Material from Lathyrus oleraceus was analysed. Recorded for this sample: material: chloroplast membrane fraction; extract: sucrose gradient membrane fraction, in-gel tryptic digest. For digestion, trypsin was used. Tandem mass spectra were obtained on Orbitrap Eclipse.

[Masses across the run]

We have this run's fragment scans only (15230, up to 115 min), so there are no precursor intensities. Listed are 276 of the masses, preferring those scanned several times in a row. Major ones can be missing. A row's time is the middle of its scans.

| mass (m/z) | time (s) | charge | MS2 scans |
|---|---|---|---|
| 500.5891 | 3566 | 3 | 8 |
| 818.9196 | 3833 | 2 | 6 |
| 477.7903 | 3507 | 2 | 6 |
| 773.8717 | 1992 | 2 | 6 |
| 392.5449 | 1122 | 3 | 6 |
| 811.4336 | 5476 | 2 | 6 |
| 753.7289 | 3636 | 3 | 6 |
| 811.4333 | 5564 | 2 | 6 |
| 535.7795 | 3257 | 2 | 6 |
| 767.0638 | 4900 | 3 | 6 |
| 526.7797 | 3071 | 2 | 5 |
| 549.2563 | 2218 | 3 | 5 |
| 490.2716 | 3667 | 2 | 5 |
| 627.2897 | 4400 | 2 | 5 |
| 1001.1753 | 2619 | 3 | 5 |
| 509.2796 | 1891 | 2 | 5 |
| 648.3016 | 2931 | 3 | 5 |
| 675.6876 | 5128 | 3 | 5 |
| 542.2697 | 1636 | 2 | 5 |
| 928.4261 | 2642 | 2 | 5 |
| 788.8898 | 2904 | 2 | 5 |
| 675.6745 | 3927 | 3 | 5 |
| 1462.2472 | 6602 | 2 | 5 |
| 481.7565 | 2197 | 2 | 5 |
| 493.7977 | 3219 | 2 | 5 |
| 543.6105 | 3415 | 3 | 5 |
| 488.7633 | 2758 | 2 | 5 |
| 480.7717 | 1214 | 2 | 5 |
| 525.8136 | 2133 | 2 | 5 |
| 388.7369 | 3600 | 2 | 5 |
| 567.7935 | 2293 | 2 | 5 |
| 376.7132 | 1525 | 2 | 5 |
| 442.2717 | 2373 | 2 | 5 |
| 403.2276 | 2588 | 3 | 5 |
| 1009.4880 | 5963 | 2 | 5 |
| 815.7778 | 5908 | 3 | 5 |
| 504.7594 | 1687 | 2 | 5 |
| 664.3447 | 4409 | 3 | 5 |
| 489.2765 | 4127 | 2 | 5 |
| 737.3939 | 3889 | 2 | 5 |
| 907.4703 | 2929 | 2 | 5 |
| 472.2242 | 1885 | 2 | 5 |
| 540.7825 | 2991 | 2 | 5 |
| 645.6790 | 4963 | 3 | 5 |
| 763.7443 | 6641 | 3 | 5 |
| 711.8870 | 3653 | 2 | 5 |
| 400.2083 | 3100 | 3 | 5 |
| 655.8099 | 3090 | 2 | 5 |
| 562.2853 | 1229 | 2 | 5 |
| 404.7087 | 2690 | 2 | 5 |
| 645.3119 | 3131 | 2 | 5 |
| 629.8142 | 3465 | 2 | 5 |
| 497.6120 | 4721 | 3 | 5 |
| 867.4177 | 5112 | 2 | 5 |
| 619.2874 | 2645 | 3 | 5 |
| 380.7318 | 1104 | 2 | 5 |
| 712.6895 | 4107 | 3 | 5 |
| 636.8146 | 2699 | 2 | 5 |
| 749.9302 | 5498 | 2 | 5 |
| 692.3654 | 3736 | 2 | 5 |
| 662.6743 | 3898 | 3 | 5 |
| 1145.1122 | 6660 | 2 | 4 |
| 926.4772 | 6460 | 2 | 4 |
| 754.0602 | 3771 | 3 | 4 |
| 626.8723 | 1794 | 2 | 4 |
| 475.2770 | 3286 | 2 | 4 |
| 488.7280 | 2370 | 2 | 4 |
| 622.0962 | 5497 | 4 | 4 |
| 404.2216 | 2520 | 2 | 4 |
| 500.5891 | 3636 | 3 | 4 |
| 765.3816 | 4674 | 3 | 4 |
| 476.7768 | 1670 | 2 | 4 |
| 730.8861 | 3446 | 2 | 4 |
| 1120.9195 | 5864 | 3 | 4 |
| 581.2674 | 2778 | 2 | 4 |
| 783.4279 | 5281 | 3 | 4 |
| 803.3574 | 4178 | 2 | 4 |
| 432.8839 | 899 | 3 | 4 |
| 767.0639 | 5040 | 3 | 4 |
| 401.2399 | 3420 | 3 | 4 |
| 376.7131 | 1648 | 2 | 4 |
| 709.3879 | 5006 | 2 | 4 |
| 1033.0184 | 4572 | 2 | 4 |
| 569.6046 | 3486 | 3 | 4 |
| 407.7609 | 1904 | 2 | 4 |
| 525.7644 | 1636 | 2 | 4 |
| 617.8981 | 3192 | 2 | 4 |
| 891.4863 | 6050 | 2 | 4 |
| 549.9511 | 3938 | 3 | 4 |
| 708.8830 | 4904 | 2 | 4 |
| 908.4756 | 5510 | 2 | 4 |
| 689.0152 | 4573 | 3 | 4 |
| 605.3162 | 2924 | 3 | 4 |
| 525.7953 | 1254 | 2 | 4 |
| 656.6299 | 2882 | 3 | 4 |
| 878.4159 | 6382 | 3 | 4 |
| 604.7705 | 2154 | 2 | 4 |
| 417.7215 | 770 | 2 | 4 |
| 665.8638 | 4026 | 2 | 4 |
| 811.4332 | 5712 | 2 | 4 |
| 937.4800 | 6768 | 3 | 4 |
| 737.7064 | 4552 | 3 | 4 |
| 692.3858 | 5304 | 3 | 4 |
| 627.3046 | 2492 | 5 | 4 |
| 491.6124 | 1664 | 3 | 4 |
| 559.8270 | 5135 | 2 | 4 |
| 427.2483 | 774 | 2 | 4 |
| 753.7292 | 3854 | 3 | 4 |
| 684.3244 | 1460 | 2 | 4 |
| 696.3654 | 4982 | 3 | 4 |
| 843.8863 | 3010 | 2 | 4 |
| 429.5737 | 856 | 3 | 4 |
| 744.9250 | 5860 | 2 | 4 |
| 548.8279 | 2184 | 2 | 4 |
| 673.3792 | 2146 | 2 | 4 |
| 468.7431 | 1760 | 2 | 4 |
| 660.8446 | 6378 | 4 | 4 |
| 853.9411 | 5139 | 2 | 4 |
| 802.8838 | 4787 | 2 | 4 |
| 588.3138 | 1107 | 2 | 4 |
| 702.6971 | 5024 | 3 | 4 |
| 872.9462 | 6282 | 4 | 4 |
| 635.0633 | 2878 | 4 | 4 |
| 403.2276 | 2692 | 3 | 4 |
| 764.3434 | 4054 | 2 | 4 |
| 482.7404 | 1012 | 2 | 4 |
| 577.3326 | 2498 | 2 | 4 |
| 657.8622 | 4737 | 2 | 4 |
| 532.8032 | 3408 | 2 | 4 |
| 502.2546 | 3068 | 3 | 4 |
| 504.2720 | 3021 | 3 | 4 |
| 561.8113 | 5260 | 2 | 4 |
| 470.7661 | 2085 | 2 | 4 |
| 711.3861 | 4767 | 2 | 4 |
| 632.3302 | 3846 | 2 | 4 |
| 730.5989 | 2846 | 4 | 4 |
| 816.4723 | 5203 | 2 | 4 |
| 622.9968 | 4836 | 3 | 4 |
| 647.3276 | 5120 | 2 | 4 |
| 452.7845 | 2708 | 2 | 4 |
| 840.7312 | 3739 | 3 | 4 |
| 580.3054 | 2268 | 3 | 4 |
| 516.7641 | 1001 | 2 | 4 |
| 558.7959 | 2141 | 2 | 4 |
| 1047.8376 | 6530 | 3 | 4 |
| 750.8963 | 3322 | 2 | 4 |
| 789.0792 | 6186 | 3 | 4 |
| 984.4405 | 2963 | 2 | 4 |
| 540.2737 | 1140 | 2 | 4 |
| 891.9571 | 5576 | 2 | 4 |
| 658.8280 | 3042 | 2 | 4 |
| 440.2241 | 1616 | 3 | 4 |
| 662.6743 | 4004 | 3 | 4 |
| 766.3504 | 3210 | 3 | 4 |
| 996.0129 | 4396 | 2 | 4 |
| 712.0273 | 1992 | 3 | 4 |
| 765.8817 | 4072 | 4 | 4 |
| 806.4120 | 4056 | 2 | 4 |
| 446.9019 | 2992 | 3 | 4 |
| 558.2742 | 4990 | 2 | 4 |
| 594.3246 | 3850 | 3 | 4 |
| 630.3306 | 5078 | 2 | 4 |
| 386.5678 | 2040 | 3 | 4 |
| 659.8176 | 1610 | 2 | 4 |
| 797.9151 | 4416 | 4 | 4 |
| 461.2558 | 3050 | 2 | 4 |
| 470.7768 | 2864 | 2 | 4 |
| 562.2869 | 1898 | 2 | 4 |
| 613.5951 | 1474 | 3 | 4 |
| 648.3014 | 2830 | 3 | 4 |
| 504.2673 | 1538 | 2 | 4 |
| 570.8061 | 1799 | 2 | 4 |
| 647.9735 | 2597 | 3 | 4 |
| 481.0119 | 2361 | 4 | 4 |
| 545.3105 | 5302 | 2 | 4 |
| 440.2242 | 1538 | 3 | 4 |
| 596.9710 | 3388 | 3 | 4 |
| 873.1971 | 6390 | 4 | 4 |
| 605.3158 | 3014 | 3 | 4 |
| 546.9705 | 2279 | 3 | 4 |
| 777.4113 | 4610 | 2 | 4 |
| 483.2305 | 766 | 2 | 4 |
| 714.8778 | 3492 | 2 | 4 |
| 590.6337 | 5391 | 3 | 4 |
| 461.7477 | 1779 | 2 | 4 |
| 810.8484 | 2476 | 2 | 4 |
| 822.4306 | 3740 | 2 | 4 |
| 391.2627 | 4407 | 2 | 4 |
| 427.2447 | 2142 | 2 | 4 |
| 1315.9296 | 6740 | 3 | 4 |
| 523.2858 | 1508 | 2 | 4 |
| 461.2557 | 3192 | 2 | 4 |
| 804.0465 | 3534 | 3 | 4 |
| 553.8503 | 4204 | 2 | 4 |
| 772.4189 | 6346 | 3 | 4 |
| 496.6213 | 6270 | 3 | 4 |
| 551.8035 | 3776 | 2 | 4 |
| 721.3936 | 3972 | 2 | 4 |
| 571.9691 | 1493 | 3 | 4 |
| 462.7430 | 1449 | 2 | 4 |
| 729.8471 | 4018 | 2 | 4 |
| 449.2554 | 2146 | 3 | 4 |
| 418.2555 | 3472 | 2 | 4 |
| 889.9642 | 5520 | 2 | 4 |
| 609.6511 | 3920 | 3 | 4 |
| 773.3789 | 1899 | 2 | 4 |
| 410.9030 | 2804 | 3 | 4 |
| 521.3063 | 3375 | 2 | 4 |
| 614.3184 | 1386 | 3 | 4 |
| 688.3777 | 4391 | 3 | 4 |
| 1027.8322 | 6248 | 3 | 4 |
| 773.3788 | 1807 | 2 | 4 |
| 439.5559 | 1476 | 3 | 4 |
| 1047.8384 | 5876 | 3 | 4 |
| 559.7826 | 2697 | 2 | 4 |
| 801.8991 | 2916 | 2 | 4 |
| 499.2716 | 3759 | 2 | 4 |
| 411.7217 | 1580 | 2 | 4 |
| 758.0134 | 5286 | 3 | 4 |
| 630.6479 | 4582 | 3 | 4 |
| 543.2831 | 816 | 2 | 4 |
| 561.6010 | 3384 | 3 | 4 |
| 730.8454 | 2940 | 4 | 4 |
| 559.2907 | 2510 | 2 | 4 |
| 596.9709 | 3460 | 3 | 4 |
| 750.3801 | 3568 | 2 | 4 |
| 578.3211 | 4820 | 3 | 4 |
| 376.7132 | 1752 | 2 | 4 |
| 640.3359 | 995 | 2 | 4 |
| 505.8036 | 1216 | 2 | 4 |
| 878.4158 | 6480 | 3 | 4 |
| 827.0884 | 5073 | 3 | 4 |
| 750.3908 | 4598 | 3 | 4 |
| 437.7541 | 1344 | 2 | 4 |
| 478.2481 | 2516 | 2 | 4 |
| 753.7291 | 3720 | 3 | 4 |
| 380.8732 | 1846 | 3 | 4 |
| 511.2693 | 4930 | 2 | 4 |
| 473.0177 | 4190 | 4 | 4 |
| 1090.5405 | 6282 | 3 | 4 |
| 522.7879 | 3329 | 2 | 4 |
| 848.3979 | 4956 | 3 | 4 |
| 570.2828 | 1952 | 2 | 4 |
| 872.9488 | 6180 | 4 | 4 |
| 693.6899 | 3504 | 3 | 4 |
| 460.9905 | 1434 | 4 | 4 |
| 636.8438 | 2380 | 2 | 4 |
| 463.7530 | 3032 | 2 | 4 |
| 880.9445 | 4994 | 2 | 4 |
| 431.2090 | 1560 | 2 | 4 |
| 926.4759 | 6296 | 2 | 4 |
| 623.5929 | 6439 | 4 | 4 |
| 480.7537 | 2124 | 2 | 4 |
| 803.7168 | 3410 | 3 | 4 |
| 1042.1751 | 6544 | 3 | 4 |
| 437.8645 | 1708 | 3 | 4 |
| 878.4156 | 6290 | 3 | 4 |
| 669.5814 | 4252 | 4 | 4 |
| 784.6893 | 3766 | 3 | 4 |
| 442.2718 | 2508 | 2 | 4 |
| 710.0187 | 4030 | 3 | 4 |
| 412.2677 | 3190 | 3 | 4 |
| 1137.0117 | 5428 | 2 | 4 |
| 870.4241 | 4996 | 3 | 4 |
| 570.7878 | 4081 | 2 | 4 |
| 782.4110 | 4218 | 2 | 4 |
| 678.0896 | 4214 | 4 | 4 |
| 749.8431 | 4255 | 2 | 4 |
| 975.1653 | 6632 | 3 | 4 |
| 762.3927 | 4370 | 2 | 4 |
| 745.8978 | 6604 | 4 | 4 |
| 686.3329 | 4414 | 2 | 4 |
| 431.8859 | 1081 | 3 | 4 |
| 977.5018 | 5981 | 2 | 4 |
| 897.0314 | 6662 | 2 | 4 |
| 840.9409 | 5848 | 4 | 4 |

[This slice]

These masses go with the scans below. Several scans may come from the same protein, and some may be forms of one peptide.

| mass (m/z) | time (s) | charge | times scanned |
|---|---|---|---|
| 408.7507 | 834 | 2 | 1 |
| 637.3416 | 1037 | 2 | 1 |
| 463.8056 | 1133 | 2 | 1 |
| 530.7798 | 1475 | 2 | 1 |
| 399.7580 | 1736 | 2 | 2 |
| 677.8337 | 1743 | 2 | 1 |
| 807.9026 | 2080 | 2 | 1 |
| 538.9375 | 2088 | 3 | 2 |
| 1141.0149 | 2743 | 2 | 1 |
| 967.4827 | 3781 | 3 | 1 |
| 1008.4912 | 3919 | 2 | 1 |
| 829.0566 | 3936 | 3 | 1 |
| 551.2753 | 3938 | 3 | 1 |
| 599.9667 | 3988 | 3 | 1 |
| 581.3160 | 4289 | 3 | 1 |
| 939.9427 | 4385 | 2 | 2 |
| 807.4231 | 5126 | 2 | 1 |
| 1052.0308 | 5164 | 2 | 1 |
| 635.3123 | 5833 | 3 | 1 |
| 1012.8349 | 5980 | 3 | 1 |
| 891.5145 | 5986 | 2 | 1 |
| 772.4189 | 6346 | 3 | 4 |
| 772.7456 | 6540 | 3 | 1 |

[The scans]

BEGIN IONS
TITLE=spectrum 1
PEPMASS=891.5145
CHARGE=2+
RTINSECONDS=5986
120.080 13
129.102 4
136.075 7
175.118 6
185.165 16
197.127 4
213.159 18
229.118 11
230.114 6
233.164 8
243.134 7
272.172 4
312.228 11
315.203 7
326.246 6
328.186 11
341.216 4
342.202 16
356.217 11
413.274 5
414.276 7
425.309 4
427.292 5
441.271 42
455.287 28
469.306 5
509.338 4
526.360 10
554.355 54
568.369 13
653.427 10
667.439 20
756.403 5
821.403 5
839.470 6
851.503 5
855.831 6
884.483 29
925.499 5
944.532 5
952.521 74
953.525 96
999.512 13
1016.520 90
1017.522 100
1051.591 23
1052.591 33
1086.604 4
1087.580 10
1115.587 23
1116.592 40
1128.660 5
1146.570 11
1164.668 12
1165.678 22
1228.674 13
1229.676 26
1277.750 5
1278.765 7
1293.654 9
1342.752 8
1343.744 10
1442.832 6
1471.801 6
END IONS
Labelled peaks:
ion	m/z
y1 +R	175.118
y9	1016.520
y10 +V	1115.587
y11 +I	1228.674
b2 +IV	213.159
b3 +V	312.228
b4 +E	441.271
b5 +L	554.355
b6 +I	667.439
y7-CH4SO	756.403
y9-CH4SO	952.521
y10-CH4SO	1051.591
y11-CH4SO	1164.668
y12-CH4SO	1277.750
a2	185.165
a4	413.274
a5	526.360
int(LIV)	326.246
int(VVE)	328.186
int(VEL)	342.202
int(ELI)	356.217
int(VELI)	455.287
y9 M+1	1017.522
y12-CH4SO M+1	1278.765
Top hit: IVVELIVPVAIEQGM(ox)R
Match probability: 90%
Source protein: Elongation factor Tu, chloroplastic (tufA, O24310)

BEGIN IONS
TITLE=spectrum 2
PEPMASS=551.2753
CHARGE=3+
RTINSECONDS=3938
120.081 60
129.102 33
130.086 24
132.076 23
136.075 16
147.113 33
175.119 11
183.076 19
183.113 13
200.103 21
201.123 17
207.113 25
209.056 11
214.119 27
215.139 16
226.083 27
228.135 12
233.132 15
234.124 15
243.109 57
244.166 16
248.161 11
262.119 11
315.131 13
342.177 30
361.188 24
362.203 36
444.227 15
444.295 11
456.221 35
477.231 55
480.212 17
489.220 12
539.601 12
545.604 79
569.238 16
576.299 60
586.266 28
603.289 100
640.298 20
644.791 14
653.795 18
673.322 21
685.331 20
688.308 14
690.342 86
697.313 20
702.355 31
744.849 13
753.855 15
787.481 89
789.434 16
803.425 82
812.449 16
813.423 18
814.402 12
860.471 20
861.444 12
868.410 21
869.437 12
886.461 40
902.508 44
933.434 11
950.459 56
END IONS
Labelled peaks:
ion	m/z
y1 +K	147.113
y2 +T	248.161
y3 +N	362.203
y4 +D	477.231
y5 +V	576.299
y6 +N	690.342
y7 +L	803.425
y8 +M(ox)	950.459
b2 +NQ	243.109
b3 +V	342.177
b4 +N	456.221
b5 +F	603.289
b6 +V	702.355
y1-H2O	129.102
y1-NH3	130.086
y8-CH4SO	886.461
y8-NH3	933.434
b2-NH3	226.083
b5-NH3	586.266
b6-NH3	685.331
parent-NH3+++	545.604
int(VN)	214.119
int(QV)	228.135
int(NF-CO)	234.124
int(NF)	262.119
int(VNF)	361.188
immonium F	120.081
Top hit: NQVNFVM(ox)LNVDNTK
Match probability: 99%
Source protein: Thioredoxin-like protein HCF164, chloroplastic (KIW84_024809, A0A9D4YHQ4)

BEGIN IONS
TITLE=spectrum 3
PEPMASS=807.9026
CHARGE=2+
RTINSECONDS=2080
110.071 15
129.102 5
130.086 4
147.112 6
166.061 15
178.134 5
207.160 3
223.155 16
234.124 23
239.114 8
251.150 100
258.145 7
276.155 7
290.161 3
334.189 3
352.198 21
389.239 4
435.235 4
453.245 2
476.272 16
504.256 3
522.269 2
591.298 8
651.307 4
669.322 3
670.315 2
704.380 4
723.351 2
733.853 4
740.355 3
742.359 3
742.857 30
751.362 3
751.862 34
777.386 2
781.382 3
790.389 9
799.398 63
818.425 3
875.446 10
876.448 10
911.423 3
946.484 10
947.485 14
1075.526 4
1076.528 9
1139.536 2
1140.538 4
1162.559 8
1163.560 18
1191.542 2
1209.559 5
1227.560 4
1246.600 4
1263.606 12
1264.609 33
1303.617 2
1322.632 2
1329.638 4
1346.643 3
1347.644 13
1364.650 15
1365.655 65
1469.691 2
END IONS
Labelled peaks:
ion	m/z
y1 +K	147.112
y2 +E	276.155
y3 +L	389.239
y4 +S	476.272
y5 +D	591.298
y6 +L	704.380
y7 +N	818.425
y8 +G	875.446
y9 +A	946.484
y10 +E	1075.526
y11 +S	1162.559
y12 +T	1263.606
y13 +T	1364.650
y14++ +H	751.362
b2 +LH	251.150
b3 +T	352.198
b4 +T	453.245
b6 +SE	669.322
b7 +A	740.355
b9 +GN	911.423
b11 +LD	1139.536
y1-H2O	129.102
y1-NH3	130.086
y2-H2O	258.145
y13-H2O	1346.643
y14-H2O++	742.359
b3-H2O	334.189
b4-H2O	435.235
b5-H2O	522.269
b6-H2O	651.307
b13-NH3	1322.632
a2	223.155
int(HT)	239.114
immonium H	110.071
y8 M+1	876.448
Top hit: LHTTSEAGNLDSLEK
Match probability: 99%
Source protein: Armadillo-like repeats domain-containing protein (KIW84_063209, A0A9D4W7Y8)

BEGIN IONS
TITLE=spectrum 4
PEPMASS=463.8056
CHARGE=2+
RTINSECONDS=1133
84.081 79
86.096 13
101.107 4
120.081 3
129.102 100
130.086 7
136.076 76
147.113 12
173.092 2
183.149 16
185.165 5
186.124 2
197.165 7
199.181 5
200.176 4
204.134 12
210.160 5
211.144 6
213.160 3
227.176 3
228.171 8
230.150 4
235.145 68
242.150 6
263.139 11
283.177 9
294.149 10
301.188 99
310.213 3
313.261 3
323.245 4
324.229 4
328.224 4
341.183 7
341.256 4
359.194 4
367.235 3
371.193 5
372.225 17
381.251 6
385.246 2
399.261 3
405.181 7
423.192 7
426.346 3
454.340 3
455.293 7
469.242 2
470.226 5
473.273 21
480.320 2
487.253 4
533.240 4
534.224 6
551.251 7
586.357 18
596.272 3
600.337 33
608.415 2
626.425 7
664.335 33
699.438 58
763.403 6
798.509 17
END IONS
Labelled peaks:
ion	m/z
y1 +K	147.113
y2 +G	204.134
y3 +P	301.188
y4 +A	372.225
y5 +T	473.273
y6 +I	586.357
y7 +L	699.438
y8 +V	798.509
b2 +KV	228.171
b3 +L	341.256
b4 +I	454.340
b6 +TA	626.425
y1-H2O	129.102
y1-NH3	130.086
y2-H2O	186.124
y3-H2O	283.177
b2-H2O	210.160
b2-NH3	211.144
b3-H2O	323.245
b3-NH3	324.229
b6-H2O	608.415
a1	101.107
a2	200.176
a3	313.261
a4	426.346
parent-NH3++	455.293
int(LIT-H2O)	310.213
int(LIT)	328.224
int(LITA)	399.261
immonium K-NH3	84.081
immonium L/I	86.096
Top hit: KVLITAPGK
Match probability: 99%
Source protein: Glyceraldehyde-3-phosphate dehydrogenase A, chloroplastic (GAPA, P12858)
Probable second peptide in the scan: YVLQEM(ox)K/2 at m/z 463.74, with b2 263.139, y2 294.149, y3 423.192, y4 551.251, y5 664.335, y6 763.403

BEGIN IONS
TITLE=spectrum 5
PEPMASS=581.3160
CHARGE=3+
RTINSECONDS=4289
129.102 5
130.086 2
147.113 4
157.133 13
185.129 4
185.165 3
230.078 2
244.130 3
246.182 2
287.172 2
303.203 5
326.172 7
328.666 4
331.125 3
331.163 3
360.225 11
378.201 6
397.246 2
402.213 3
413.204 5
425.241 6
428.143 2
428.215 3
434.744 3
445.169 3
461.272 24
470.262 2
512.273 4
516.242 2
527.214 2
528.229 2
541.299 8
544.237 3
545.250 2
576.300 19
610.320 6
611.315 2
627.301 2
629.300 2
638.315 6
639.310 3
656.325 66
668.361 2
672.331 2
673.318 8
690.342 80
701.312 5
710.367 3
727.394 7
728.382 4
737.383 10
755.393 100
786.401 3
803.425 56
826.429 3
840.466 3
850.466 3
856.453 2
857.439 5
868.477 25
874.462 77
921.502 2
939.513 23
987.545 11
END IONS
Labelled peaks:
ion	m/z
y1 +K	147.113
y2 +V	246.182
y3 +G	303.203
y4 +G	360.225
y5 +T	461.272
y6 +D	576.300
y7 +N	690.342
y8 +I	803.425
y8++	402.213
y9 +A	874.462
y10 +I	987.545
b2 +KD	244.130
b3 +S	331.163
b4 +P	428.215
b5 +L	541.299
b6 +D	656.325
b6++	328.666
b7 +V	755.393
b7++	378.201
b8 +I	868.477
b8++	434.744
b9 +A	939.513
b9++	470.262
y1-H2O	129.102
y1-NH3	130.086
y7-H2O	672.331
y7-NH3	673.318
y8-NH3	786.401
y9-H2O	856.453
y9-NH3	857.439
b6-H2O	638.315
b7-H2O	737.383
b8-H2O	850.466
b9-H2O	921.502
a7	727.394
int(IA-CO)	157.133
int(IA)	185.129
int(ND)	230.078
int(PLD)	326.172
int(NDT)	331.125
int(DSPL)	413.204
int(PLDV)	425.241
Top hit: KDSPLDVIAINDTGGVK
Match probability: 99%
Source protein: Glyceraldehyde-3-phosphate dehydrogenase A, chloroplastic (GAPA, P12858)

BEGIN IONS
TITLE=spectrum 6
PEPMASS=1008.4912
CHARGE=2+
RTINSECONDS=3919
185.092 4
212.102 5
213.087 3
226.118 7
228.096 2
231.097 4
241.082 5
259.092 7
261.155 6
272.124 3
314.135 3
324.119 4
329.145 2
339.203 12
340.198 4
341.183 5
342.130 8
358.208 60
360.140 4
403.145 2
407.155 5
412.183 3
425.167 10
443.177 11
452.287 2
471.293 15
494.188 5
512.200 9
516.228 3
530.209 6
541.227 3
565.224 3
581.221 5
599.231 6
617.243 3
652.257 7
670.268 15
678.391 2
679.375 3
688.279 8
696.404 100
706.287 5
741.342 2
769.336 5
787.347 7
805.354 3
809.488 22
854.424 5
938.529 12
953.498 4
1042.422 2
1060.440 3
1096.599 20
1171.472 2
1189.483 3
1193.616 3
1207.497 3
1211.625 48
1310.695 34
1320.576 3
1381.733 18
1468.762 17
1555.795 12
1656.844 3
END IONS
Labelled peaks:
ion	m/z
y2 +NK	261.155
y3 +P	358.208
y4 +L	471.293
y6 +PQ	696.404
y7 +L	809.488
y8 +E	938.529
y10 +SA	1096.599
y11 +D	1211.625
y12 +V	1310.695
y13 +A	1381.733
y14 +S	1468.762
y15 +S	1555.795
y16 +T	1656.844
b2 +EE	259.092
b3 +T	360.140
b7	706.287
b8 +V	805.354
b12	1207.497
b13 +L	1320.576
y3-H2O	340.198
y3-NH3	341.183
y6-NH3	679.375
y11-H2O	1193.616
b2-H2O	241.082
b3-H2O	342.130
b4-H2O	443.177
b5-H2O	530.209
b6-H2O	617.243
b7-H2O	688.279
b8-H2O	787.347
b11-H2O	1060.440
b12-H2O	1189.483
a2	231.097
int(PN)	212.102
int(PQ)	226.118
int(LPQ)	339.203
int(DSAE)	403.145
int(LPQL)	452.287
Top hit: EETTSSAVDSAELPQLPNK
Match probability: 99%
Source protein: Thioredoxin-like protein HCF164, chloroplastic (KIW84_024809, A0A9D4YHQ4)

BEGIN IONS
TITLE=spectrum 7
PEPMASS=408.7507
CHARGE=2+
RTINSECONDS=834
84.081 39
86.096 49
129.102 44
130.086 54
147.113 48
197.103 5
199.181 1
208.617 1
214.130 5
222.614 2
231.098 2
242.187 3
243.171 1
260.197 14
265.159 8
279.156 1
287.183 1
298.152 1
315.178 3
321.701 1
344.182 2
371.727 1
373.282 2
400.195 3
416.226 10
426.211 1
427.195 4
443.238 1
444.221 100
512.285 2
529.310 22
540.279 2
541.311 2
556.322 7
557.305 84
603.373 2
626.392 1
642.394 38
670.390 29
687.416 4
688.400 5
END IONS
Labelled peaks:
ion	m/z
y1 +K	147.113
y2 +L	260.197
y3 +I	373.282
y5 +TE	603.373
b2 +GR	214.130
b3 +T	315.178
b4 +E	444.221
b4++	222.614
b5 +I	557.305
b5++	279.156
b6 +L	670.390
y1-H2O	129.102
y1-NH3	130.086
y2-H2O	242.187
y2-NH3	243.171
y6-NH3++	371.727
b2-NH3	197.103
b3-NH3	298.152
b4-H2O	426.211
b4-NH3	427.195
b5-NH3	540.279
a3	287.183
a4	416.226
a5	529.310
a6	642.394
int(TE)	231.098
int(TEI)	344.182
immonium K-NH3	84.081
immonium L/I	86.096
Top hit: GRTEILK
Match probability: 98%
Source protein: ATP-dependent zinc metalloprotease FTSH 2 (KIW84_072256, A0A9D4ZU44)

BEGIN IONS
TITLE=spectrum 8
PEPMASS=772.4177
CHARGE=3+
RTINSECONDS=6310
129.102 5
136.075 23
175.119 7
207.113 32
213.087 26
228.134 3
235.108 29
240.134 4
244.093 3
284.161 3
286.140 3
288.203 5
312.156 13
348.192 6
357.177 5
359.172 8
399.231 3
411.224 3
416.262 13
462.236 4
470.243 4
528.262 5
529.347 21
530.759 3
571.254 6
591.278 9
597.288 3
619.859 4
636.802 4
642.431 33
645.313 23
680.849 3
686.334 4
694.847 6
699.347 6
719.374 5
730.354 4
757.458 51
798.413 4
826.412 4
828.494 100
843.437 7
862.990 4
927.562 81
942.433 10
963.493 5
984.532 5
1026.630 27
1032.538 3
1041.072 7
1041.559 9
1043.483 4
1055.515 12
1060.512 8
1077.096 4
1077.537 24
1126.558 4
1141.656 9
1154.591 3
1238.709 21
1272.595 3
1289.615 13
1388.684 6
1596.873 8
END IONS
Labelled peaks:
ion	m/z
y1 +R	175.119
y2 +L	288.203
y3 +Q	416.262
y4 +I	529.347
y5 +L	642.431
y6 +D	757.458
y7 +A	828.494
y8 +V	927.562
y9 +V	1026.630
y10 +D	1141.656
y11 +P	1238.709
y11++	619.859
y14 +PFN	1596.873
y15++ +K	862.990
y17++ +NE	984.532
y18++ +L	1041.072
b2 +YA	235.108
b3 +L	348.192
b4 +N	462.236
b5 +E	591.278
b6 +K	719.374
b8 +PF	963.493
b9 +N	1077.537
b11 +PD	1289.615
b11++	645.313
b12 +V	1388.684
b12++	694.847
y3-NH3	399.231
b7-H2O	798.413
b9-NH3	1060.512
b9-NH3++	530.759
b11-NH3	1272.595
b11-NH3++	636.802
b12-NH3++	686.334
a2	207.113
int(PD)	213.087
int(LN)	228.134
int(NE)	244.093
int(VAD)	286.140
int(PDV)	312.156
int(LNE)	357.177
int(PFN)	359.172
int(PDVV)	411.224
int(PFNPD)	571.254
int(PDVVAD)	597.288
immonium Y	136.075
Top hit: YALNEKPFNPDVVADLIQLR
Match probability: 99%
Source protein: Armadillo-like repeats domain-containing protein (KIW84_063209, A0A9D4W7Y8)

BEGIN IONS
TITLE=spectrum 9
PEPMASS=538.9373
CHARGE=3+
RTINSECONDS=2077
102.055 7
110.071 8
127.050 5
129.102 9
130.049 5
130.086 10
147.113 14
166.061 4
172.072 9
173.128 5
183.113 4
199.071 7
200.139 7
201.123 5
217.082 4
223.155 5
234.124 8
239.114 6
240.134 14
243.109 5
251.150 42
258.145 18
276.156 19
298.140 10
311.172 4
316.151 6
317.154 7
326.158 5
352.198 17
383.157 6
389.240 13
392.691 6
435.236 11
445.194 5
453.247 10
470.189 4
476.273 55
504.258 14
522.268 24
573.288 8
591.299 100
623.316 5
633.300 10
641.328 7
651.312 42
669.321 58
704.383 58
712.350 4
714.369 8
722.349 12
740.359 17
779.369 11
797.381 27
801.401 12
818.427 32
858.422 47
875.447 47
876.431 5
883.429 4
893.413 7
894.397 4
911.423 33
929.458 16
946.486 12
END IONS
Same neutral mass as scan 3, at another charge and at about the same time. The peaks in common include scan 3's y2, y3, y4, y5, y6, y7, y8 and y9.
Labelled peaks:
ion	m/z
y1 +K	147.113
y2 +E	276.156
y3 +L	389.240
y4 +S	476.273
y5 +D	591.299
y6 +L	704.383
y7 +N	818.427
y8 +G	875.447
y9 +A	946.486
b2 +LH	251.150
b3 +T	352.198
b4 +T	453.247
b6 +SE	669.321
b7 +A	740.359
b8 +G	797.381
b9 +N	911.423
y1-H2O	129.102
y1-NH3	130.086
y2-H2O	258.145
y5-H2O	573.288
y7-NH3	801.401
y8-NH3	858.422
y9-NH3	929.458
b4-H2O	435.236
b5-H2O	522.268
b6-H2O	651.312
b6-H2O++	326.158
b7-H2O	722.349
b8-H2O	779.369
b9-H2O	893.413
b9-NH3	894.397
a2	223.155
a6	641.328
a9	883.429
int(GN)	172.072
int(SL-CO)	173.128
int(SL-H2O)	183.113
int(SE-H2O)	199.071
int(SL)	201.123
int(SE)	217.082
int(HT)	239.114
int(AGN)	243.109
int(LDS-H2O)	298.140
int(LDS)	316.151
int(DSLE)	445.194
immonium E	102.055
immonium H	110.071
Top hit: LHTTSEAGNLDSLEK
Match probability: 99%
Source protein: Armadillo-like repeats domain-containing protein (KIW84_063209, A0A9D4W7Y8)

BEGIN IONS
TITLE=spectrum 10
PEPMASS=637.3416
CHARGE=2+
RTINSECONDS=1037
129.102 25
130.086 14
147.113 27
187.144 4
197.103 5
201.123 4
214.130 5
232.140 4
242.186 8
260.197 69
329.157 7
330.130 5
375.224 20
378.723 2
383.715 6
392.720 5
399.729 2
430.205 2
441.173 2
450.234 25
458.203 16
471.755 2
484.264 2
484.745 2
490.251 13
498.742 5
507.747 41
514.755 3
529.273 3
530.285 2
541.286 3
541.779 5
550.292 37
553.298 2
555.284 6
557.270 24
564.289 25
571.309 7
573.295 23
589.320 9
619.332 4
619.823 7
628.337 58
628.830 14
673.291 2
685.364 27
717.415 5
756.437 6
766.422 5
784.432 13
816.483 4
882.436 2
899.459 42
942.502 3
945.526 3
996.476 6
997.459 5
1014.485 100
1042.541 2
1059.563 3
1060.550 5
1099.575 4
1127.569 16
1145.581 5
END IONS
Labelled peaks:
ion	m/z
y1 +K	147.113
y2 +L	260.197
y3 +D	375.224
y4 +D	490.251
y5 +V	589.320
y6 +K	717.415
y7 +V	816.483
y8 +E	945.526
y9 +D	1060.550
b2 +GR	214.130
b3 +D	329.157
b4 +E	458.203
b5 +V	557.270
b6 +K	685.364
b7 +V	784.432
b7++	392.720
b8 +D	899.459
b8++	450.234
b9 +D	1014.485
b9++	507.747
b10 +L	1127.569
b10++	564.289
y1-H2O	129.102
y1-NH3	130.086
y2-H2O	242.186
y5-H2O	571.309
y9-H2O	1042.541
b2-NH3	197.103
b4-NH3	441.173
b7-H2O	766.422
b7-H2O++	383.715
b8-NH3	882.436
b9-H2O	996.476
b9-NH3	997.459
b9-H2O++	498.742
b10-H2O++	555.284
a4	430.205
a5	529.273
a7	756.437
a10	1099.575
parent-H2O++	628.337
parent-NH3++	628.830
int(VDD)	330.130
Top hit: GRDEVKVDDLK
Match probability: 99%
Source protein: Armadillo-like repeats domain-containing protein (KIW84_063209, A0A9D4W7Y8)

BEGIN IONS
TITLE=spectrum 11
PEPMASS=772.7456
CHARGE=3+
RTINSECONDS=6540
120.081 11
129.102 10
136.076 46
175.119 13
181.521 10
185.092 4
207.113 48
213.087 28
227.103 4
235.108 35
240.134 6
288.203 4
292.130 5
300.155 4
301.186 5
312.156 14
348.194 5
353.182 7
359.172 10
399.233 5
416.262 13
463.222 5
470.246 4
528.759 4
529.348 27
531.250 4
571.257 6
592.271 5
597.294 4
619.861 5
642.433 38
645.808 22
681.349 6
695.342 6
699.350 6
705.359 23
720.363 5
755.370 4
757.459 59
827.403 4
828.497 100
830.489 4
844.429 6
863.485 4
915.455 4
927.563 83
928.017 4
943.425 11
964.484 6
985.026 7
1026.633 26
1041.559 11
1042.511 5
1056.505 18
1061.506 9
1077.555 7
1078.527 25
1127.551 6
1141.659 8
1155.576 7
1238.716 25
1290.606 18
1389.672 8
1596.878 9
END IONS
Against scan 8, this peptide measures about 0.98 Da heavier. Recurring here: scan 8's y6, y7, y8, y9, y10, y11, y11++ and y14. Moved by the same mass: scan 8's b4 to 463.222, b5 to 592.271, b6 to 720.363, b8 to 964.484, b9 to 1078.527.
Labelled peaks:
ion	m/z
y1 +R	175.119
y2 +L	288.203
y3 +Q	416.262
y4 +I	529.348
y5 +L	642.433
y6 +D	757.459
y7 +A	828.497
y8 +V	927.563
y9 +V	1026.633
y10 +D	1141.659
y11 +P	1238.716
y11++	619.861
y14 +PFN	1596.878
y17++ +N(deam)EK	985.026
y18++ +L	1041.559
b2 +YA	235.108
b3 +L	348.194
b4 +N(deam)	463.222
b5 +E	592.271
b6 +K	720.363
b8 +PF	964.484
b9 +N	1078.527
b11 +PD	1290.606
b11++	645.808
b12 +V	1389.672
b12++	695.342
y3-NH3	399.233
b9-NH3	1061.506
b9-NH3++	531.250
a2	207.113
int(PD-CO)	185.092
int(PD)	213.087
int(ALN(deam))	300.155
int(PDV)	312.156
int(PFN)	359.172
int(PFNPD)	571.257
int(PDVVAD)	597.294
immonium F	120.081
immonium Y	136.076
Top hit: YALN(deam)EKPFNPDVVADLIQLR
Match probability: 98%
Source protein: Armadillo-like repeats domain-containing protein (KIW84_063209, A0A9D4W7Y8)

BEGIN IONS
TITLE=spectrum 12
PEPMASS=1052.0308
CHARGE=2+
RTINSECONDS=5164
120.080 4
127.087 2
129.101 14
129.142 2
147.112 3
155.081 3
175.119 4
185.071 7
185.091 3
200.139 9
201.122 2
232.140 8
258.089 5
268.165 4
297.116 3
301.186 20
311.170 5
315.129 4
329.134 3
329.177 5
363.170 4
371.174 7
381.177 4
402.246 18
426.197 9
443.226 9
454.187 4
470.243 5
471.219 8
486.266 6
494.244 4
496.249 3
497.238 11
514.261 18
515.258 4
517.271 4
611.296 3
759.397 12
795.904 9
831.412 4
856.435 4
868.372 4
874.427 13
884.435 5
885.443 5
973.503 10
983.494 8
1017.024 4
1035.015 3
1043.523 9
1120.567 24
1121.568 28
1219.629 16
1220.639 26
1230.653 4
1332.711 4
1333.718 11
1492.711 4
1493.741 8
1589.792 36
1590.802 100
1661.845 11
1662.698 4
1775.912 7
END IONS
Labelled peaks:
ion	m/z
y1 +R	175.119
y2 +G	232.140
y4 +AV	402.246
y5 +D	517.271
y7 +EI	759.397
y8 +D	874.427
y9 +V	973.503
y10 +F	1120.567
y11 +V	1219.629
y12 +I	1332.711
y14 +PC(cam)	1589.792
b2 +AK	200.139
b3 +E	329.177
b4 +N	443.226
b5 +A	514.261
b8 +PC(cam)I	884.435
b9 +V	983.494
b3-H2O	311.170
b4-NH3	426.197
b5-H2O	496.249
b5-NH3	497.238
a3	301.186
a5	486.266
a8	856.435
parent-NH3++	1043.523
int(PC(cam))	258.089
int(ENA)	315.129
int(PC(cam)I)	371.174
int(PC(cam)IV)	470.243
immonium F	120.080
y10 M+1	1121.568
Top hit: AKENAPC(cam)IVFVDEIDAVGR
Match probability: 99%
Source protein: ATP-dependent zinc metalloprotease FTSH 2 (KIW84_072256, A0A9D4ZU44)

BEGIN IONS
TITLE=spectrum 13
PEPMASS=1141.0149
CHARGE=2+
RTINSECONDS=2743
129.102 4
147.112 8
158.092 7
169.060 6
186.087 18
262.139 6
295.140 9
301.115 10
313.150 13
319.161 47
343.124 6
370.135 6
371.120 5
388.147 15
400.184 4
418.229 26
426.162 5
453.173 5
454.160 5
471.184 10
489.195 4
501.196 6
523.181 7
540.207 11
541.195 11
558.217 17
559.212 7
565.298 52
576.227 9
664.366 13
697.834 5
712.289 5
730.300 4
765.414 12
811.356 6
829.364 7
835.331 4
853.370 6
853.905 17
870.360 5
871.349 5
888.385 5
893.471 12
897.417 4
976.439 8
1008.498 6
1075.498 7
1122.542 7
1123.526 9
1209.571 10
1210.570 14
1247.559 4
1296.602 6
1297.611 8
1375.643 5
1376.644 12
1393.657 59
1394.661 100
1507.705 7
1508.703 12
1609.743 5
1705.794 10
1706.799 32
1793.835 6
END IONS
Labelled peaks:
ion	m/z
y1 +K	147.112
y2 +D	262.139
y3 +G	319.161
y4 +V	418.229
y5 +F	565.298
y6 +V	664.366
y7 +T	765.414
y8 +Q	893.471
y9 +D	1008.498
y10 +N	1122.542
y11 +S	1209.571
y12 +S	1296.602
y13 +P	1393.657
y14 +N	1507.705
y16 +PT	1705.794
b2 +NA	186.087
b3 +D	301.115
b4 +S	388.147
b5 +T	489.195
b6 +S	576.227
y1-H2O	129.102
y13-H2O	1375.643
y13-NH3	1376.644
b2-NH3	169.060
b4-H2O	370.135
b4-NH3	371.120
b5-H2O	471.184
b6-H2O	558.217
b9-H2O	870.360
b9-NH3	871.349
a2	158.092
int(PTN-H2O)	295.140
int(PTN)	313.150
int(SPTN)	400.184
int(PSSND)	501.196
y11 M+1	1210.570
y12 M+1	1297.611
y13 M+1	1394.661
y14 M+1	1508.703
Top hit: NADSTSPTNPSSNDQTVFVGDK
Match probability: 99%
Source protein: Transmembrane protein (KIW84_060497, A0A9D4W0B2)

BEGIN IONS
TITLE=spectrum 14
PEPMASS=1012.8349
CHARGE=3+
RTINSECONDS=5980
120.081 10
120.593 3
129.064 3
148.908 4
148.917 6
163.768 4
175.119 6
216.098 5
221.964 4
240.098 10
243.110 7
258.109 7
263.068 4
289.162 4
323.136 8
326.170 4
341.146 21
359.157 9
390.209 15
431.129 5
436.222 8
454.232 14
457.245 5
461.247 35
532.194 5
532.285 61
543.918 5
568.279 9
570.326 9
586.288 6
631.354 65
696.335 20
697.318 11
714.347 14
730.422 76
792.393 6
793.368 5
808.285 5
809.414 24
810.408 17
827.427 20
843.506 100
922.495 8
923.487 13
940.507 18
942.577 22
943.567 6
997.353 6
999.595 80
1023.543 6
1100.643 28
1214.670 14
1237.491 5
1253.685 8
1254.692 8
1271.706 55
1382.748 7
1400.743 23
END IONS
Labelled peaks:
ion	m/z
y1 +R	175.119
y2 +N	289.162
y3 +T	390.209
y4 +A	461.247
y5 +A	532.285
y6 +V	631.354
y7 +V	730.422
y8 +I	843.506
y9 +V	942.577
y10 +G	999.595
y11 +T	1100.643
y13 +GN	1271.706
y14 +E	1400.743
b2 +EQ	258.109
b3 +T	359.157
b5 +LN	586.288
b6 +Q	714.347
b7 +L	827.427
b8 +L	940.507
y13-NH3	1254.692
y14-H2O	1382.748
b2-H2O	240.098
b3-H2O	341.146
b4-H2O	454.232
b5-H2O	568.279
b6-H2O	696.335
b6-NH3	697.318
b7-H2O	809.414
b7-NH3	810.408
b8-H2O	922.495
b8-NH3	923.487
b9-H2O	1023.543
int(NT)	216.098
int(NQ)	243.110
int(M(ox)D)	263.068
immonium F	120.081
Top hit: EQTLNQLLTEM(ox)DGFEGNTGVIVVAATNR
Match probability: 99%
Source protein: ATP-dependent zinc metalloprotease FTSH 2 (KIW84_072256, A0A9D4ZU44)

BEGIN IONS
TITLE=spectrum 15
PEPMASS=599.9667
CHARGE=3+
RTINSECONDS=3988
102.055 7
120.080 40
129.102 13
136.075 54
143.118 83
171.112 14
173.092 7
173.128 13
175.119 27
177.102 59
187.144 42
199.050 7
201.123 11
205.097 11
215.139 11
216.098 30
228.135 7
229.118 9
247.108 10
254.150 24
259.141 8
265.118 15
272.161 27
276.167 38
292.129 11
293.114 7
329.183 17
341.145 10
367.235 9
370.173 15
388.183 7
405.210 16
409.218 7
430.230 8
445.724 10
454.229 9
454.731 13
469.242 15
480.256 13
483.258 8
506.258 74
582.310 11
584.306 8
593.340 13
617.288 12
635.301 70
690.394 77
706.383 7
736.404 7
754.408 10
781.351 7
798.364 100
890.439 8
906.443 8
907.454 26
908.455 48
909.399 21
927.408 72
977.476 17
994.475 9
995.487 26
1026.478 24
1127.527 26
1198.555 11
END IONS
Labelled peaks:
ion	m/z
y1 +R	175.119
y2 +T	276.167
y3 +E	405.210
y4 +T	506.258
y5 +E	635.301
y6 +Y	798.364
y7 +E	927.408
y8 +V	1026.478
y9 +T	1127.527
y10 +A	1198.555
b2 +GI	171.112
b3 +T	272.161
y2-NH3	259.141
y3-NH3	388.183
y5-H2O	617.288
y7-H2O	909.399
b3-H2O	254.150
b4-H2O	367.235
b8-H2O	754.408
a2	143.118
int(TA)	173.092
int(TV-CO)	173.128
int(IT-CO)	187.144
int(TV)	201.123
int(IT)	215.139
int(NT)	216.098
int(IN)	228.135
int(VE)	229.118
int(EY-CO)	265.118
int(EY)	293.114
int(TIN)	329.183
int(TINT)	430.230
immonium E	102.055
immonium Y	136.075
Top hit: GITINTATVEYETETR
Match probability: 99%
Source protein: Elongation factor Tu, chloroplastic (tufA, O24310)

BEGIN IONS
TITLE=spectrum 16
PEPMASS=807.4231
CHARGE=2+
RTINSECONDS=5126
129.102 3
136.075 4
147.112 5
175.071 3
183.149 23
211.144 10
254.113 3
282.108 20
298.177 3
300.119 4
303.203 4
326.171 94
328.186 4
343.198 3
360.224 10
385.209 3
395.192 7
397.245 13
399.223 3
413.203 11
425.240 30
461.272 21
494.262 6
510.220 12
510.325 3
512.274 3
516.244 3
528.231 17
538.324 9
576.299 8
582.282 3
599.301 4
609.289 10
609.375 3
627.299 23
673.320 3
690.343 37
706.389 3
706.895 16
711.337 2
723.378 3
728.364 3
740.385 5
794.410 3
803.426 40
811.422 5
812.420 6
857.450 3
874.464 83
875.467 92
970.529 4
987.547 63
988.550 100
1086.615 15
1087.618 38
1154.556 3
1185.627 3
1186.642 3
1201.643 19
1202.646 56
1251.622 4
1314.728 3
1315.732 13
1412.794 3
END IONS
Relative to scan 5, the neutral mass is about 128.09 Da lighter. Shared peaks include scan 5's y3, y4, y5, y6, y7, y8, y9 and y10. Moved by the same mass: that scan's b4 to 300.119 (b3 here), b5 to 413.203 (b4 here), b6 to 528.231 (b5 here), b7 to 627.299 (b6 here), b8 to 740.385 (b7 here).
Labelled peaks:
ion	m/z
y1 +K	147.112
y3 +GV	303.203
y4 +G	360.224
y5 +T	461.272
y6 +D	576.299
y7 +N	690.343
y8 +I	803.426
y9 +A	874.464
y10 +I	987.547
y11 +V	1086.615
y12 +D	1201.643
y13 +L	1314.728
y14++ +P	706.389
b3 +DSP	300.119
b4 +L	413.203
b5 +D	528.231
b6 +V	627.299
b7 +I	740.385
b8 +A	811.422
y1-H2O	129.102
y4-NH3	343.198
y7-NH3	673.320
y10-NH3	970.529
b3-H2O	282.108
b4-H2O	395.192
b5-H2O	510.220
b6-H2O	609.289
a2	175.071
a4	385.209
a6	599.301
int(PL-CO)	183.149
int(PL)	211.144
int(SPL)	298.177
int(PLD)	326.171
int(LDV)	328.186
int(DVIA)	399.223
int(PLDV)	425.240
int(PLDVI)	538.324
y9 M+1	875.467
Top hit: DSPLDVIAINDTGGVK
Match probability: 99%
Source protein: Glyceraldehyde-3-phosphate dehydrogenase A, chloroplastic (GAPA, P12858)

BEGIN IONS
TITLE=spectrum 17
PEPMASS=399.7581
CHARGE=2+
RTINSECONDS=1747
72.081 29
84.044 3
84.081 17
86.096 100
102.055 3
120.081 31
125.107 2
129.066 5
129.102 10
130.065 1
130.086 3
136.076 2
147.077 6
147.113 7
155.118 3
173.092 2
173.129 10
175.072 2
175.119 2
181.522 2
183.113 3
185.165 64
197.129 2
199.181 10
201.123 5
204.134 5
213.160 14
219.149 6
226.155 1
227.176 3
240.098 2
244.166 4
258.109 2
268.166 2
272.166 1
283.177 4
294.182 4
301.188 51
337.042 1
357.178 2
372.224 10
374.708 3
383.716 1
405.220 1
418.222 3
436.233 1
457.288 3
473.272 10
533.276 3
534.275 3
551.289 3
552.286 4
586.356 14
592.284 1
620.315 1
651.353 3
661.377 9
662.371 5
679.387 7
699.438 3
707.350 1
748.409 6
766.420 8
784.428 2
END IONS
Compared with scan 4, this peptide measures about 128.10 Da lighter. Recurring here: that scan's y1, y2, y3, y4, y5, y6 and y7. Shifted by that mass: scan 4's b3 to 213.160 (b2 here).
Labelled peaks:
ion	m/z
y1 +K	147.113
y2 +G	204.134
y3 +P	301.188
y4 +A	372.224
y5 +T	473.272
y6 +I	586.356
y7 +L	699.438
b2 +VL	213.160
y1-H2O	129.102
y1-NH3	130.086
y3-H2O	283.177
a2	185.165
int(TA)	173.092
int(LI-CO)	199.181
int(LI)	227.176
immonium V	72.081
immonium K-NH3	84.081
immonium L/I	86.096
Top hit: VLITAPGK
Match probability: 99%
Source protein: Glyceraldehyde-3-phosphate dehydrogenase A, chloroplastic (GAPA, P12858)

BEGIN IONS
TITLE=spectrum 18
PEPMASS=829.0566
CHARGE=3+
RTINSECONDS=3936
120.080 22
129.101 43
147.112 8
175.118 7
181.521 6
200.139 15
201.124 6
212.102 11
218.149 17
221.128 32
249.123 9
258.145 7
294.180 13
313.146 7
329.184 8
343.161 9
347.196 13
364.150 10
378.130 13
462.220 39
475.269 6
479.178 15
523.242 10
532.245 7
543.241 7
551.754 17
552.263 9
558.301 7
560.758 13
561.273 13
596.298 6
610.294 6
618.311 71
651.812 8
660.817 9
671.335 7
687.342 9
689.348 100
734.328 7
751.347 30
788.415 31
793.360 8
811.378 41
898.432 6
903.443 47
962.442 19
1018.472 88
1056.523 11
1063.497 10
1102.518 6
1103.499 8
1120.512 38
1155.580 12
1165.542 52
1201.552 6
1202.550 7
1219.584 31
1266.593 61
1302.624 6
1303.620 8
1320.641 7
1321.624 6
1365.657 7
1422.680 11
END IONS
Labelled peaks:
ion	m/z
y1 +K	147.112
y2 +A	218.149
y3 +E	347.196
y4 +D	462.220
y6 +GV	618.311
y7 +A	689.348
y8 +V	788.415
y9 +D	903.443
y10 +D	1018.472
y11 +F	1165.542
y12 +T	1266.593
y13 +V	1365.657
y14 +G	1422.680
b2 +AK	200.139
b4 +FQ	475.269
b6 +M(ox)E	751.347
b8 +PN	962.442
b9 +T	1063.497
b9++	532.245
b10 +G	1120.512
b10++	560.758
b11 +V	1219.584
b11++	610.294
b12 +T	1320.641
b12++	660.817
y1-H2O	129.101
y2-NH3	201.124
y3-H2O	329.184
y7-H2O	671.335
b5-CH4SO	558.301
b6-NH3	734.328
b9-H2O++	523.242
b10-NH3	1103.499
b10-H2O++	551.754
b11-CH4SO	1155.580
b11-NH3	1202.550
b12-H2O	1302.624
b12-H2O++	651.812
int(PN)	212.102
int(TF-CO)	221.128
int(TF)	249.123
int(TGV)	258.145
int(DVAG)	343.161
int(TFD)	364.150
int(FDD)	378.130
int(TFDD)	479.178
immonium F	120.080
b12-H2O M+1	1303.620
Top hit: AKFQM(ox)EPNTGVTFDDVAGVDEAK
Match probability: 99%
Source protein: ATP-dependent zinc metalloprotease FTSH 2 (KIW84_072256, A0A9D4ZU44)

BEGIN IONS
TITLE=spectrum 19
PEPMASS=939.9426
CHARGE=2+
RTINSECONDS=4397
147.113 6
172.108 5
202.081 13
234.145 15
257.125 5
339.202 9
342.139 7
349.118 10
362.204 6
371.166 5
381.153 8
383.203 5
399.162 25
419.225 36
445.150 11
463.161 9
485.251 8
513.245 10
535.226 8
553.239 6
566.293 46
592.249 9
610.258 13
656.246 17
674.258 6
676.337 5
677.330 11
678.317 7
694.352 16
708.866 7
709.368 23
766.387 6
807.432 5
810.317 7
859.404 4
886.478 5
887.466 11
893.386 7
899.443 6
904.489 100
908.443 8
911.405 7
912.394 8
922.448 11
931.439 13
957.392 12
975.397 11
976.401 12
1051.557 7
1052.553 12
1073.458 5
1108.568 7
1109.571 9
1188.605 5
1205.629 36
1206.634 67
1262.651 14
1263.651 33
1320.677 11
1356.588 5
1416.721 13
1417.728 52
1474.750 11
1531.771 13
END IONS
Labelled peaks:
ion	m/z
y1 +K	147.113
y2 +S	234.145
y3 +Q	362.204
y4 +G	419.225
y5 +F	566.293
y6 +Q	694.352
y7 +L	807.432
y8 +P	904.489
y9 +F	1051.557
y10 +G	1108.568
y11 +P	1205.629
y12 +G	1262.651
y14 +PG	1416.721
y14++	708.866
b3 +SGG	202.081
b4 +M(ox)	349.118
b6 +GG	463.161
b9 +PGG	674.258
b12 +PGF	975.397
y6-H2O	676.337
y6-NH3	677.330
y8-H2O	886.478
y8-NH3	887.466
y11-NH3	1188.605
y18-NH3++	859.404
b5-CH4SO	342.139
b6-CH4SO	399.162
b6-H2O	445.150
b8-CH4SO	553.239
b9-CH4SO	610.258
b9-H2O	656.246
b11-H2O	810.317
b12-CH4SO	911.405
b12-H2O	957.392
int(PLQ)	339.202
int(PGGPGF)	513.245
b12 M+1	976.401
y10 M+1	1109.571
Top hit: SGGM(ox)GGPGGPGFPLQFGQSK
Match probability: 99%
Source protein: ATP-dependent zinc metalloprotease FTSH 2 (KIW84_072256, A0A9D4ZU44)

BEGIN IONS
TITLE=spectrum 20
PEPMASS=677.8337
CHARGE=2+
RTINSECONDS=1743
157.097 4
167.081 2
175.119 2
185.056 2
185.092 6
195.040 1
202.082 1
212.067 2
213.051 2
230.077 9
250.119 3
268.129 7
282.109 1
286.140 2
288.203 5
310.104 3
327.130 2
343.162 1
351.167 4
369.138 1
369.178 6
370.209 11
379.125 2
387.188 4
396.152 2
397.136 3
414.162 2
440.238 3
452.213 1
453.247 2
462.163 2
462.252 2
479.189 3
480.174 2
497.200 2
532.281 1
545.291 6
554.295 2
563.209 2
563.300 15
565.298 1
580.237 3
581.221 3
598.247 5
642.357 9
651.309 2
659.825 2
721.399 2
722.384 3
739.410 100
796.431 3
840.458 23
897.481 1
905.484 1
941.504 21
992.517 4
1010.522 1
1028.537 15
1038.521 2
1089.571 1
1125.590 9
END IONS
Labelled peaks:
ion	m/z
y1 +R	175.119
y2 +I	288.203
y5 +PQE	642.357
y6 +P	739.410
y6++	370.209
y7 +T	840.458
y8 +T	941.504
y9 +S	1028.537
y10 +P	1125.590
y10++	563.300
b2 +DN	230.077
b3 +P	327.130
b4 +S	414.162
y6-H2O	721.399
y6-NH3	722.384
y8-H2O++	462.252
y9-H2O	1010.522
y10-H2O++	554.295
b2-H2O	212.067
b2-NH3	213.051
b3-NH3	310.104
b4-H2O	396.152
b4-NH3	397.136
b5-H2O	497.200
b6-H2O	598.247
a2	202.082
int(PS-CO)	157.097
int(PS-H2O)	167.081
int(PS)	185.092
int(PST-H2O)	268.129
int(PST)	286.140
int(PSTT)	387.188
int(PPQE)	452.213
int(PPQEI)	565.298
Top hit: DNPSTTPPQEIR
Match probability: 99%
Source protein: Thioredoxin-like protein HCF164, chloroplastic (KIW84_024809, A0A9D4YHQ4)

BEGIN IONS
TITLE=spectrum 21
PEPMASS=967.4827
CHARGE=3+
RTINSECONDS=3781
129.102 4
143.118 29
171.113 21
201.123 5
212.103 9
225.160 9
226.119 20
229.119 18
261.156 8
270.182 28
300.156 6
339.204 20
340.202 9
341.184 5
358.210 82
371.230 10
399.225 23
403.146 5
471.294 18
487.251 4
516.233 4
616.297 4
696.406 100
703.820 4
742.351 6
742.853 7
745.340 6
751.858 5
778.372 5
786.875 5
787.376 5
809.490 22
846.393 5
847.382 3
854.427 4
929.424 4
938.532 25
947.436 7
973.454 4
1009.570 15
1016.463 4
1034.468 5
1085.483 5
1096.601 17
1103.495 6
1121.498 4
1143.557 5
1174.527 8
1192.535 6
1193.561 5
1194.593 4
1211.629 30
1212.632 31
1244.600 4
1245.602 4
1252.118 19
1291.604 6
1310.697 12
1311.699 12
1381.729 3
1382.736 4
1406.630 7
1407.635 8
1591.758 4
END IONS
Against scan 6, the neutral mass is about 884.46 Da heavier. The peaks in common include that scan's y4, y6, y7, y8, y10, y11, y12 and y13. Shifted by that mass: scan 6's b2 to 1143.557 (b11 here), b3 to 1244.600 (b12 here).
Labelled peaks:
ion	m/z
y2 +NK	261.156
y3 +P	358.210
y4 +L	471.294
y6 +PQ	696.406
y7 +L	809.490
y8 +E	938.532
y9 +A	1009.570
y10 +S	1096.601
y11 +D	1211.629
y12 +V	1310.697
y13 +A	1381.729
b2 +AV	171.113
b3 +V	270.182
b4 +E	399.225
b11	1143.557
b12 +T	1244.600
y1-H2O	129.102
y3-NH3	341.184
y11-NH3	1194.593
b16-H2O++	786.875
b20-NH3++	973.454
a2	143.118
a4	371.230
int(VE-CO)	201.123
int(PN)	212.103
int(PQ)	226.119
int(VE)	229.119
int(LPQ)	339.204
int(DSAE)	403.146
int(PSSSK)	487.251
int(PSSSKE)	616.297
b16-H2O++ M+1	787.376
y11 M+1	1212.632
b12 M+1	1245.602
y12 M+1	1311.699
y13 M+1	1382.736
Top hit: AVVEPSSSKEETTSSAVDSAELPQLPNK
Match probability: 99%
Source protein: Thioredoxin-like protein HCF164, chloroplastic (KIW84_024809, A0A9D4YHQ4)

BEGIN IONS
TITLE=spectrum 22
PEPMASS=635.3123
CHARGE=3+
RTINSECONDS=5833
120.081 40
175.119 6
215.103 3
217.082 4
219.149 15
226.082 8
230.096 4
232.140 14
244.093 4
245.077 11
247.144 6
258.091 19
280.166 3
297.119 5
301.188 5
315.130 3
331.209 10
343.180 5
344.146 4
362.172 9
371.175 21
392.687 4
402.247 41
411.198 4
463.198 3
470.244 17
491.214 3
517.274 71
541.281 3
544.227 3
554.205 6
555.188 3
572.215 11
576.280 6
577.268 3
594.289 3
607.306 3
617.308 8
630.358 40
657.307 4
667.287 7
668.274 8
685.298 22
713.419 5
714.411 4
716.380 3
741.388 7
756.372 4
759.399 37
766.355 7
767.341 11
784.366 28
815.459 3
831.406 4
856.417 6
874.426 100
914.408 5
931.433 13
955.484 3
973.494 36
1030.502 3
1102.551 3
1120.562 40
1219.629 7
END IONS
Relative to scan 12, this peptide measures about 199.13 Da lighter. The peaks in common include that scan's y2, y4, y5, y7, y8, y9, y10 and y11. Shifted by that mass: scan 12's b4 to 244.093 (b2 here), b5 to 315.130 (b3 here), b8 to 685.298 (b6 here), b9 to 784.366 (b7 here).
Labelled peaks:
ion	m/z
y1 +R	175.119
y2 +G	232.140
y3 +V	331.209
y4 +A	402.247
y5 +D	517.274
y6 +I	630.358
y7 +E	759.399
y8 +D	874.426
y9 +V	973.494
y10 +F	1120.562
y11 +V	1219.629
b2 +EN	244.093
b3 +A	315.130
b5 +PC(cam)	572.215
b6 +I	685.298
b7 +V	784.366
b8 +F	931.433
b9 +V	1030.502
y7-H2O	741.388
y8-H2O	856.417
y9-H2O	955.484
y10-H2O	1102.551
b2-H2O	226.082
b3-H2O	297.119
b5-H2O	554.205
b5-NH3	555.188
b6-H2O	667.287
b6-NH3	668.274
b7-H2O	766.355
b7-NH3	767.341
b8-NH3	914.408
a6	657.307
a7	756.372
int(VD)	215.103
int(DE-CO)	217.082
int(VF-CO)	219.149
int(PC(cam)-CO)	230.096
int(DE)	245.077
int(VF)	247.144
int(PC(cam))	258.091
int(VDE)	344.146
int(FVD)	362.172
int(PC(cam)I)	371.175
int(PC(cam)IV)	470.244
int(FVDE)	491.214
int(PC(cam)IVF)	617.308
int(PC(cam)IVFV)	716.380
immonium F	120.081
Top hit: ENAPC(cam)IVFVDEIDAVGR
Match probability: 99%
Source protein: ATP-dependent zinc metalloprotease FTSH 2 (KIW84_072256, A0A9D4ZU44)

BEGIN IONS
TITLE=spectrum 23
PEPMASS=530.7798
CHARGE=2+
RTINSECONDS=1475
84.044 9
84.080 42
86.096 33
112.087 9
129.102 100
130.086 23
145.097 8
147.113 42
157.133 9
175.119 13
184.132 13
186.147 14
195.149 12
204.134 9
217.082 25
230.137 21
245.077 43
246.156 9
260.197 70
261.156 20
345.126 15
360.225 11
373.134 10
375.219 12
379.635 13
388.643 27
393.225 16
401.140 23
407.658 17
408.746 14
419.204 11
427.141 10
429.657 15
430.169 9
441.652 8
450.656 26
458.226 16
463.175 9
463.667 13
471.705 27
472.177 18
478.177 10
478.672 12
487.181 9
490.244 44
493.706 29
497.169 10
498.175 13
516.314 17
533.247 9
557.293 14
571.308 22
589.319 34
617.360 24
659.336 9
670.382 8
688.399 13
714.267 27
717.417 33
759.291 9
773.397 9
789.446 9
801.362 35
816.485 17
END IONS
Against scan 10, this peptide measures about 213.12 Da lighter. The peaks in common include scan 10's y1, y2, y3, y5, y6 and y7. Shifted by that mass: that scan's b4 to 245.077 (b2 here), b7 to 571.308 (b5 here), b9 to 801.362 (b7 here).
Labelled peaks:
ion	m/z
y1 +K	147.113
y2 +L	260.197
y3 +D	375.219
y5 +VD	589.319
y6 +K	717.417
y7 +V	816.485
y7++	408.746
b2 +DE	245.077
b5 +VKV	571.308
b7 +DD	801.362
y1-H2O	129.102
y1-NH3	130.086
a2	217.082
int(KVDD)	458.226
immonium E-H2O	84.044
immonium K-NH3	84.080
immonium L/I	86.096
Top hit: DEVKVDDLK
Match probability: 99%
Source protein: Armadillo-like repeats domain-containing protein (KIW84_063209, A0A9D4W7Y8)

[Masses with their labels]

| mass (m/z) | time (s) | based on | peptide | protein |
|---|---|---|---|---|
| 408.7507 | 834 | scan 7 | GRTEILK | ATP-dependent zinc metalloprotease FTSH 2 (A0A9D4ZU44) |
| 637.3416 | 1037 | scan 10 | GRDEVKVDDLK | Armadillo-like repeats domain-containing protein (A0A9D4W7Y8) |
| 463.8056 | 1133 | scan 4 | KVLITAPGK | GAPA |
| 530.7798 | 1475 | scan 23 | DEVKVDDLK | Armadillo-like repeats domain-containing protein (A0A9D4W7Y8) |
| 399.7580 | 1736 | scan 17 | VLITAPGK | GAPA |
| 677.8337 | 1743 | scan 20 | DNPSTTPPQEIR | Thioredoxin-like protein HCF164, chloroplastic (A0A9D4YHQ4) |
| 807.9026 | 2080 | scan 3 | LHTTSEAGNLDSLEK | Armadillo-like repeats domain-containing protein (A0A9D4W7Y8) |
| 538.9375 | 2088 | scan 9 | LHTTSEAGNLDSLEK | Armadillo-like repeats domain-containing protein (A0A9D4W7Y8) |
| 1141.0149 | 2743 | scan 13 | NADSTSPTNPSSNDQTVFVGDK | Transmembrane protein (A0A9D4W0B2) |
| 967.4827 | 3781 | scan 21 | AVVEPSSSKEETTSSAVDSAELPQLPNK | Thioredoxin-like protein HCF164, chloroplastic (A0A9D4YHQ4) |
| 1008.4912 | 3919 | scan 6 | EETTSSAVDSAELPQLPNK | Thioredoxin-like protein HCF164, chloroplastic (A0A9D4YHQ4) |
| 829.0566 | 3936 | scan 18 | AKFQM(ox)EPNTGVTFDDVAGVDEAK | ATP-dependent zinc metalloprotease FTSH 2 (A0A9D4ZU44) |
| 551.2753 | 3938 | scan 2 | NQVNFVM(ox)LNVDNTK | Thioredoxin-like protein HCF164, chloroplastic (A0A9D4YHQ4) |
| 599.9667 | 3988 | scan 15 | GITINTATVEYETETR | tufA |
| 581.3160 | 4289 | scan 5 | KDSPLDVIAINDTGGVK | GAPA |
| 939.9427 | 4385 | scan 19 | SGGM(ox)GGPGGPGFPLQFGQSK | ATP-dependent zinc metalloprotease FTSH 2 (A0A9D4ZU44) |
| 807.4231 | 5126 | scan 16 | DSPLDVIAINDTGGVK | GAPA |
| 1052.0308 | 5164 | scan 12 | AKENAPC(cam)IVFVDEIDAVGR | ATP-dependent zinc metalloprotease FTSH 2 (A0A9D4ZU44) |
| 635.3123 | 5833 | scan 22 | ENAPC(cam)IVFVDEIDAVGR | ATP-dependent zinc metalloprotease FTSH 2 (A0A9D4ZU44) |
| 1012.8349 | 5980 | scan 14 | EQTLNQLLTEM(ox)DGFEGNTGVIVVAATNR | ATP-dependent zinc metalloprotease FTSH 2 (A0A9D4ZU44) |
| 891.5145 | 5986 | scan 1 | IVVELIVPVAIEQGM(ox)R | tufA |
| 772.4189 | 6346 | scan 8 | YALNEKPFNPDVVADLIQLR | Armadillo-like repeats domain-containing protein (A0A9D4W7Y8) |
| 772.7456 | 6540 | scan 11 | YALN(deam)EKPFNPDVVADLIQLR | Armadillo-like repeats domain-containing protein (A0A9D4W7Y8) |

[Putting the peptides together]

- Scans 1 and 15: 2 peptides of Elongation factor Tu, chloroplastic (tufA, O24310). These scans cover residues 139-154 and 453-468 of its 488 residues.
- Scans 2, 6, 20 and 21: 4 peptides of Thioredoxin-like protein HCF164, chloroplastic (KIW84_024809, A0A9D4YHQ4). These scans cover residues 52-91 and 168-181 of its 260 residues.
- Scans 3, 8, 9, 10, 11 and 23: 4 peptides of Armadillo-like repeats domain-containing protein (KIW84_063209, A0A9D4W7Y8). These scans cover residues 166-176, 196-215 and 302-316 of its 330 residues.
- Scans 4, 5, 16 and 17: 4 peptides of Glyceraldehyde-3-phosphate dehydrogenase A, chloroplastic (GAPA, P12858). These scans cover residues 93-109 and 187-195 of its 405 residues.
- Scans 7, 12, 14, 18, 19 and 22: 6 peptides of ATP-dependent zinc metalloprotease FTSH 2 (KIW84_072256, A0A9D4ZU44). These scans cover residues 200-242, 321-339, 353-380 and 407-413 of its 695 residues.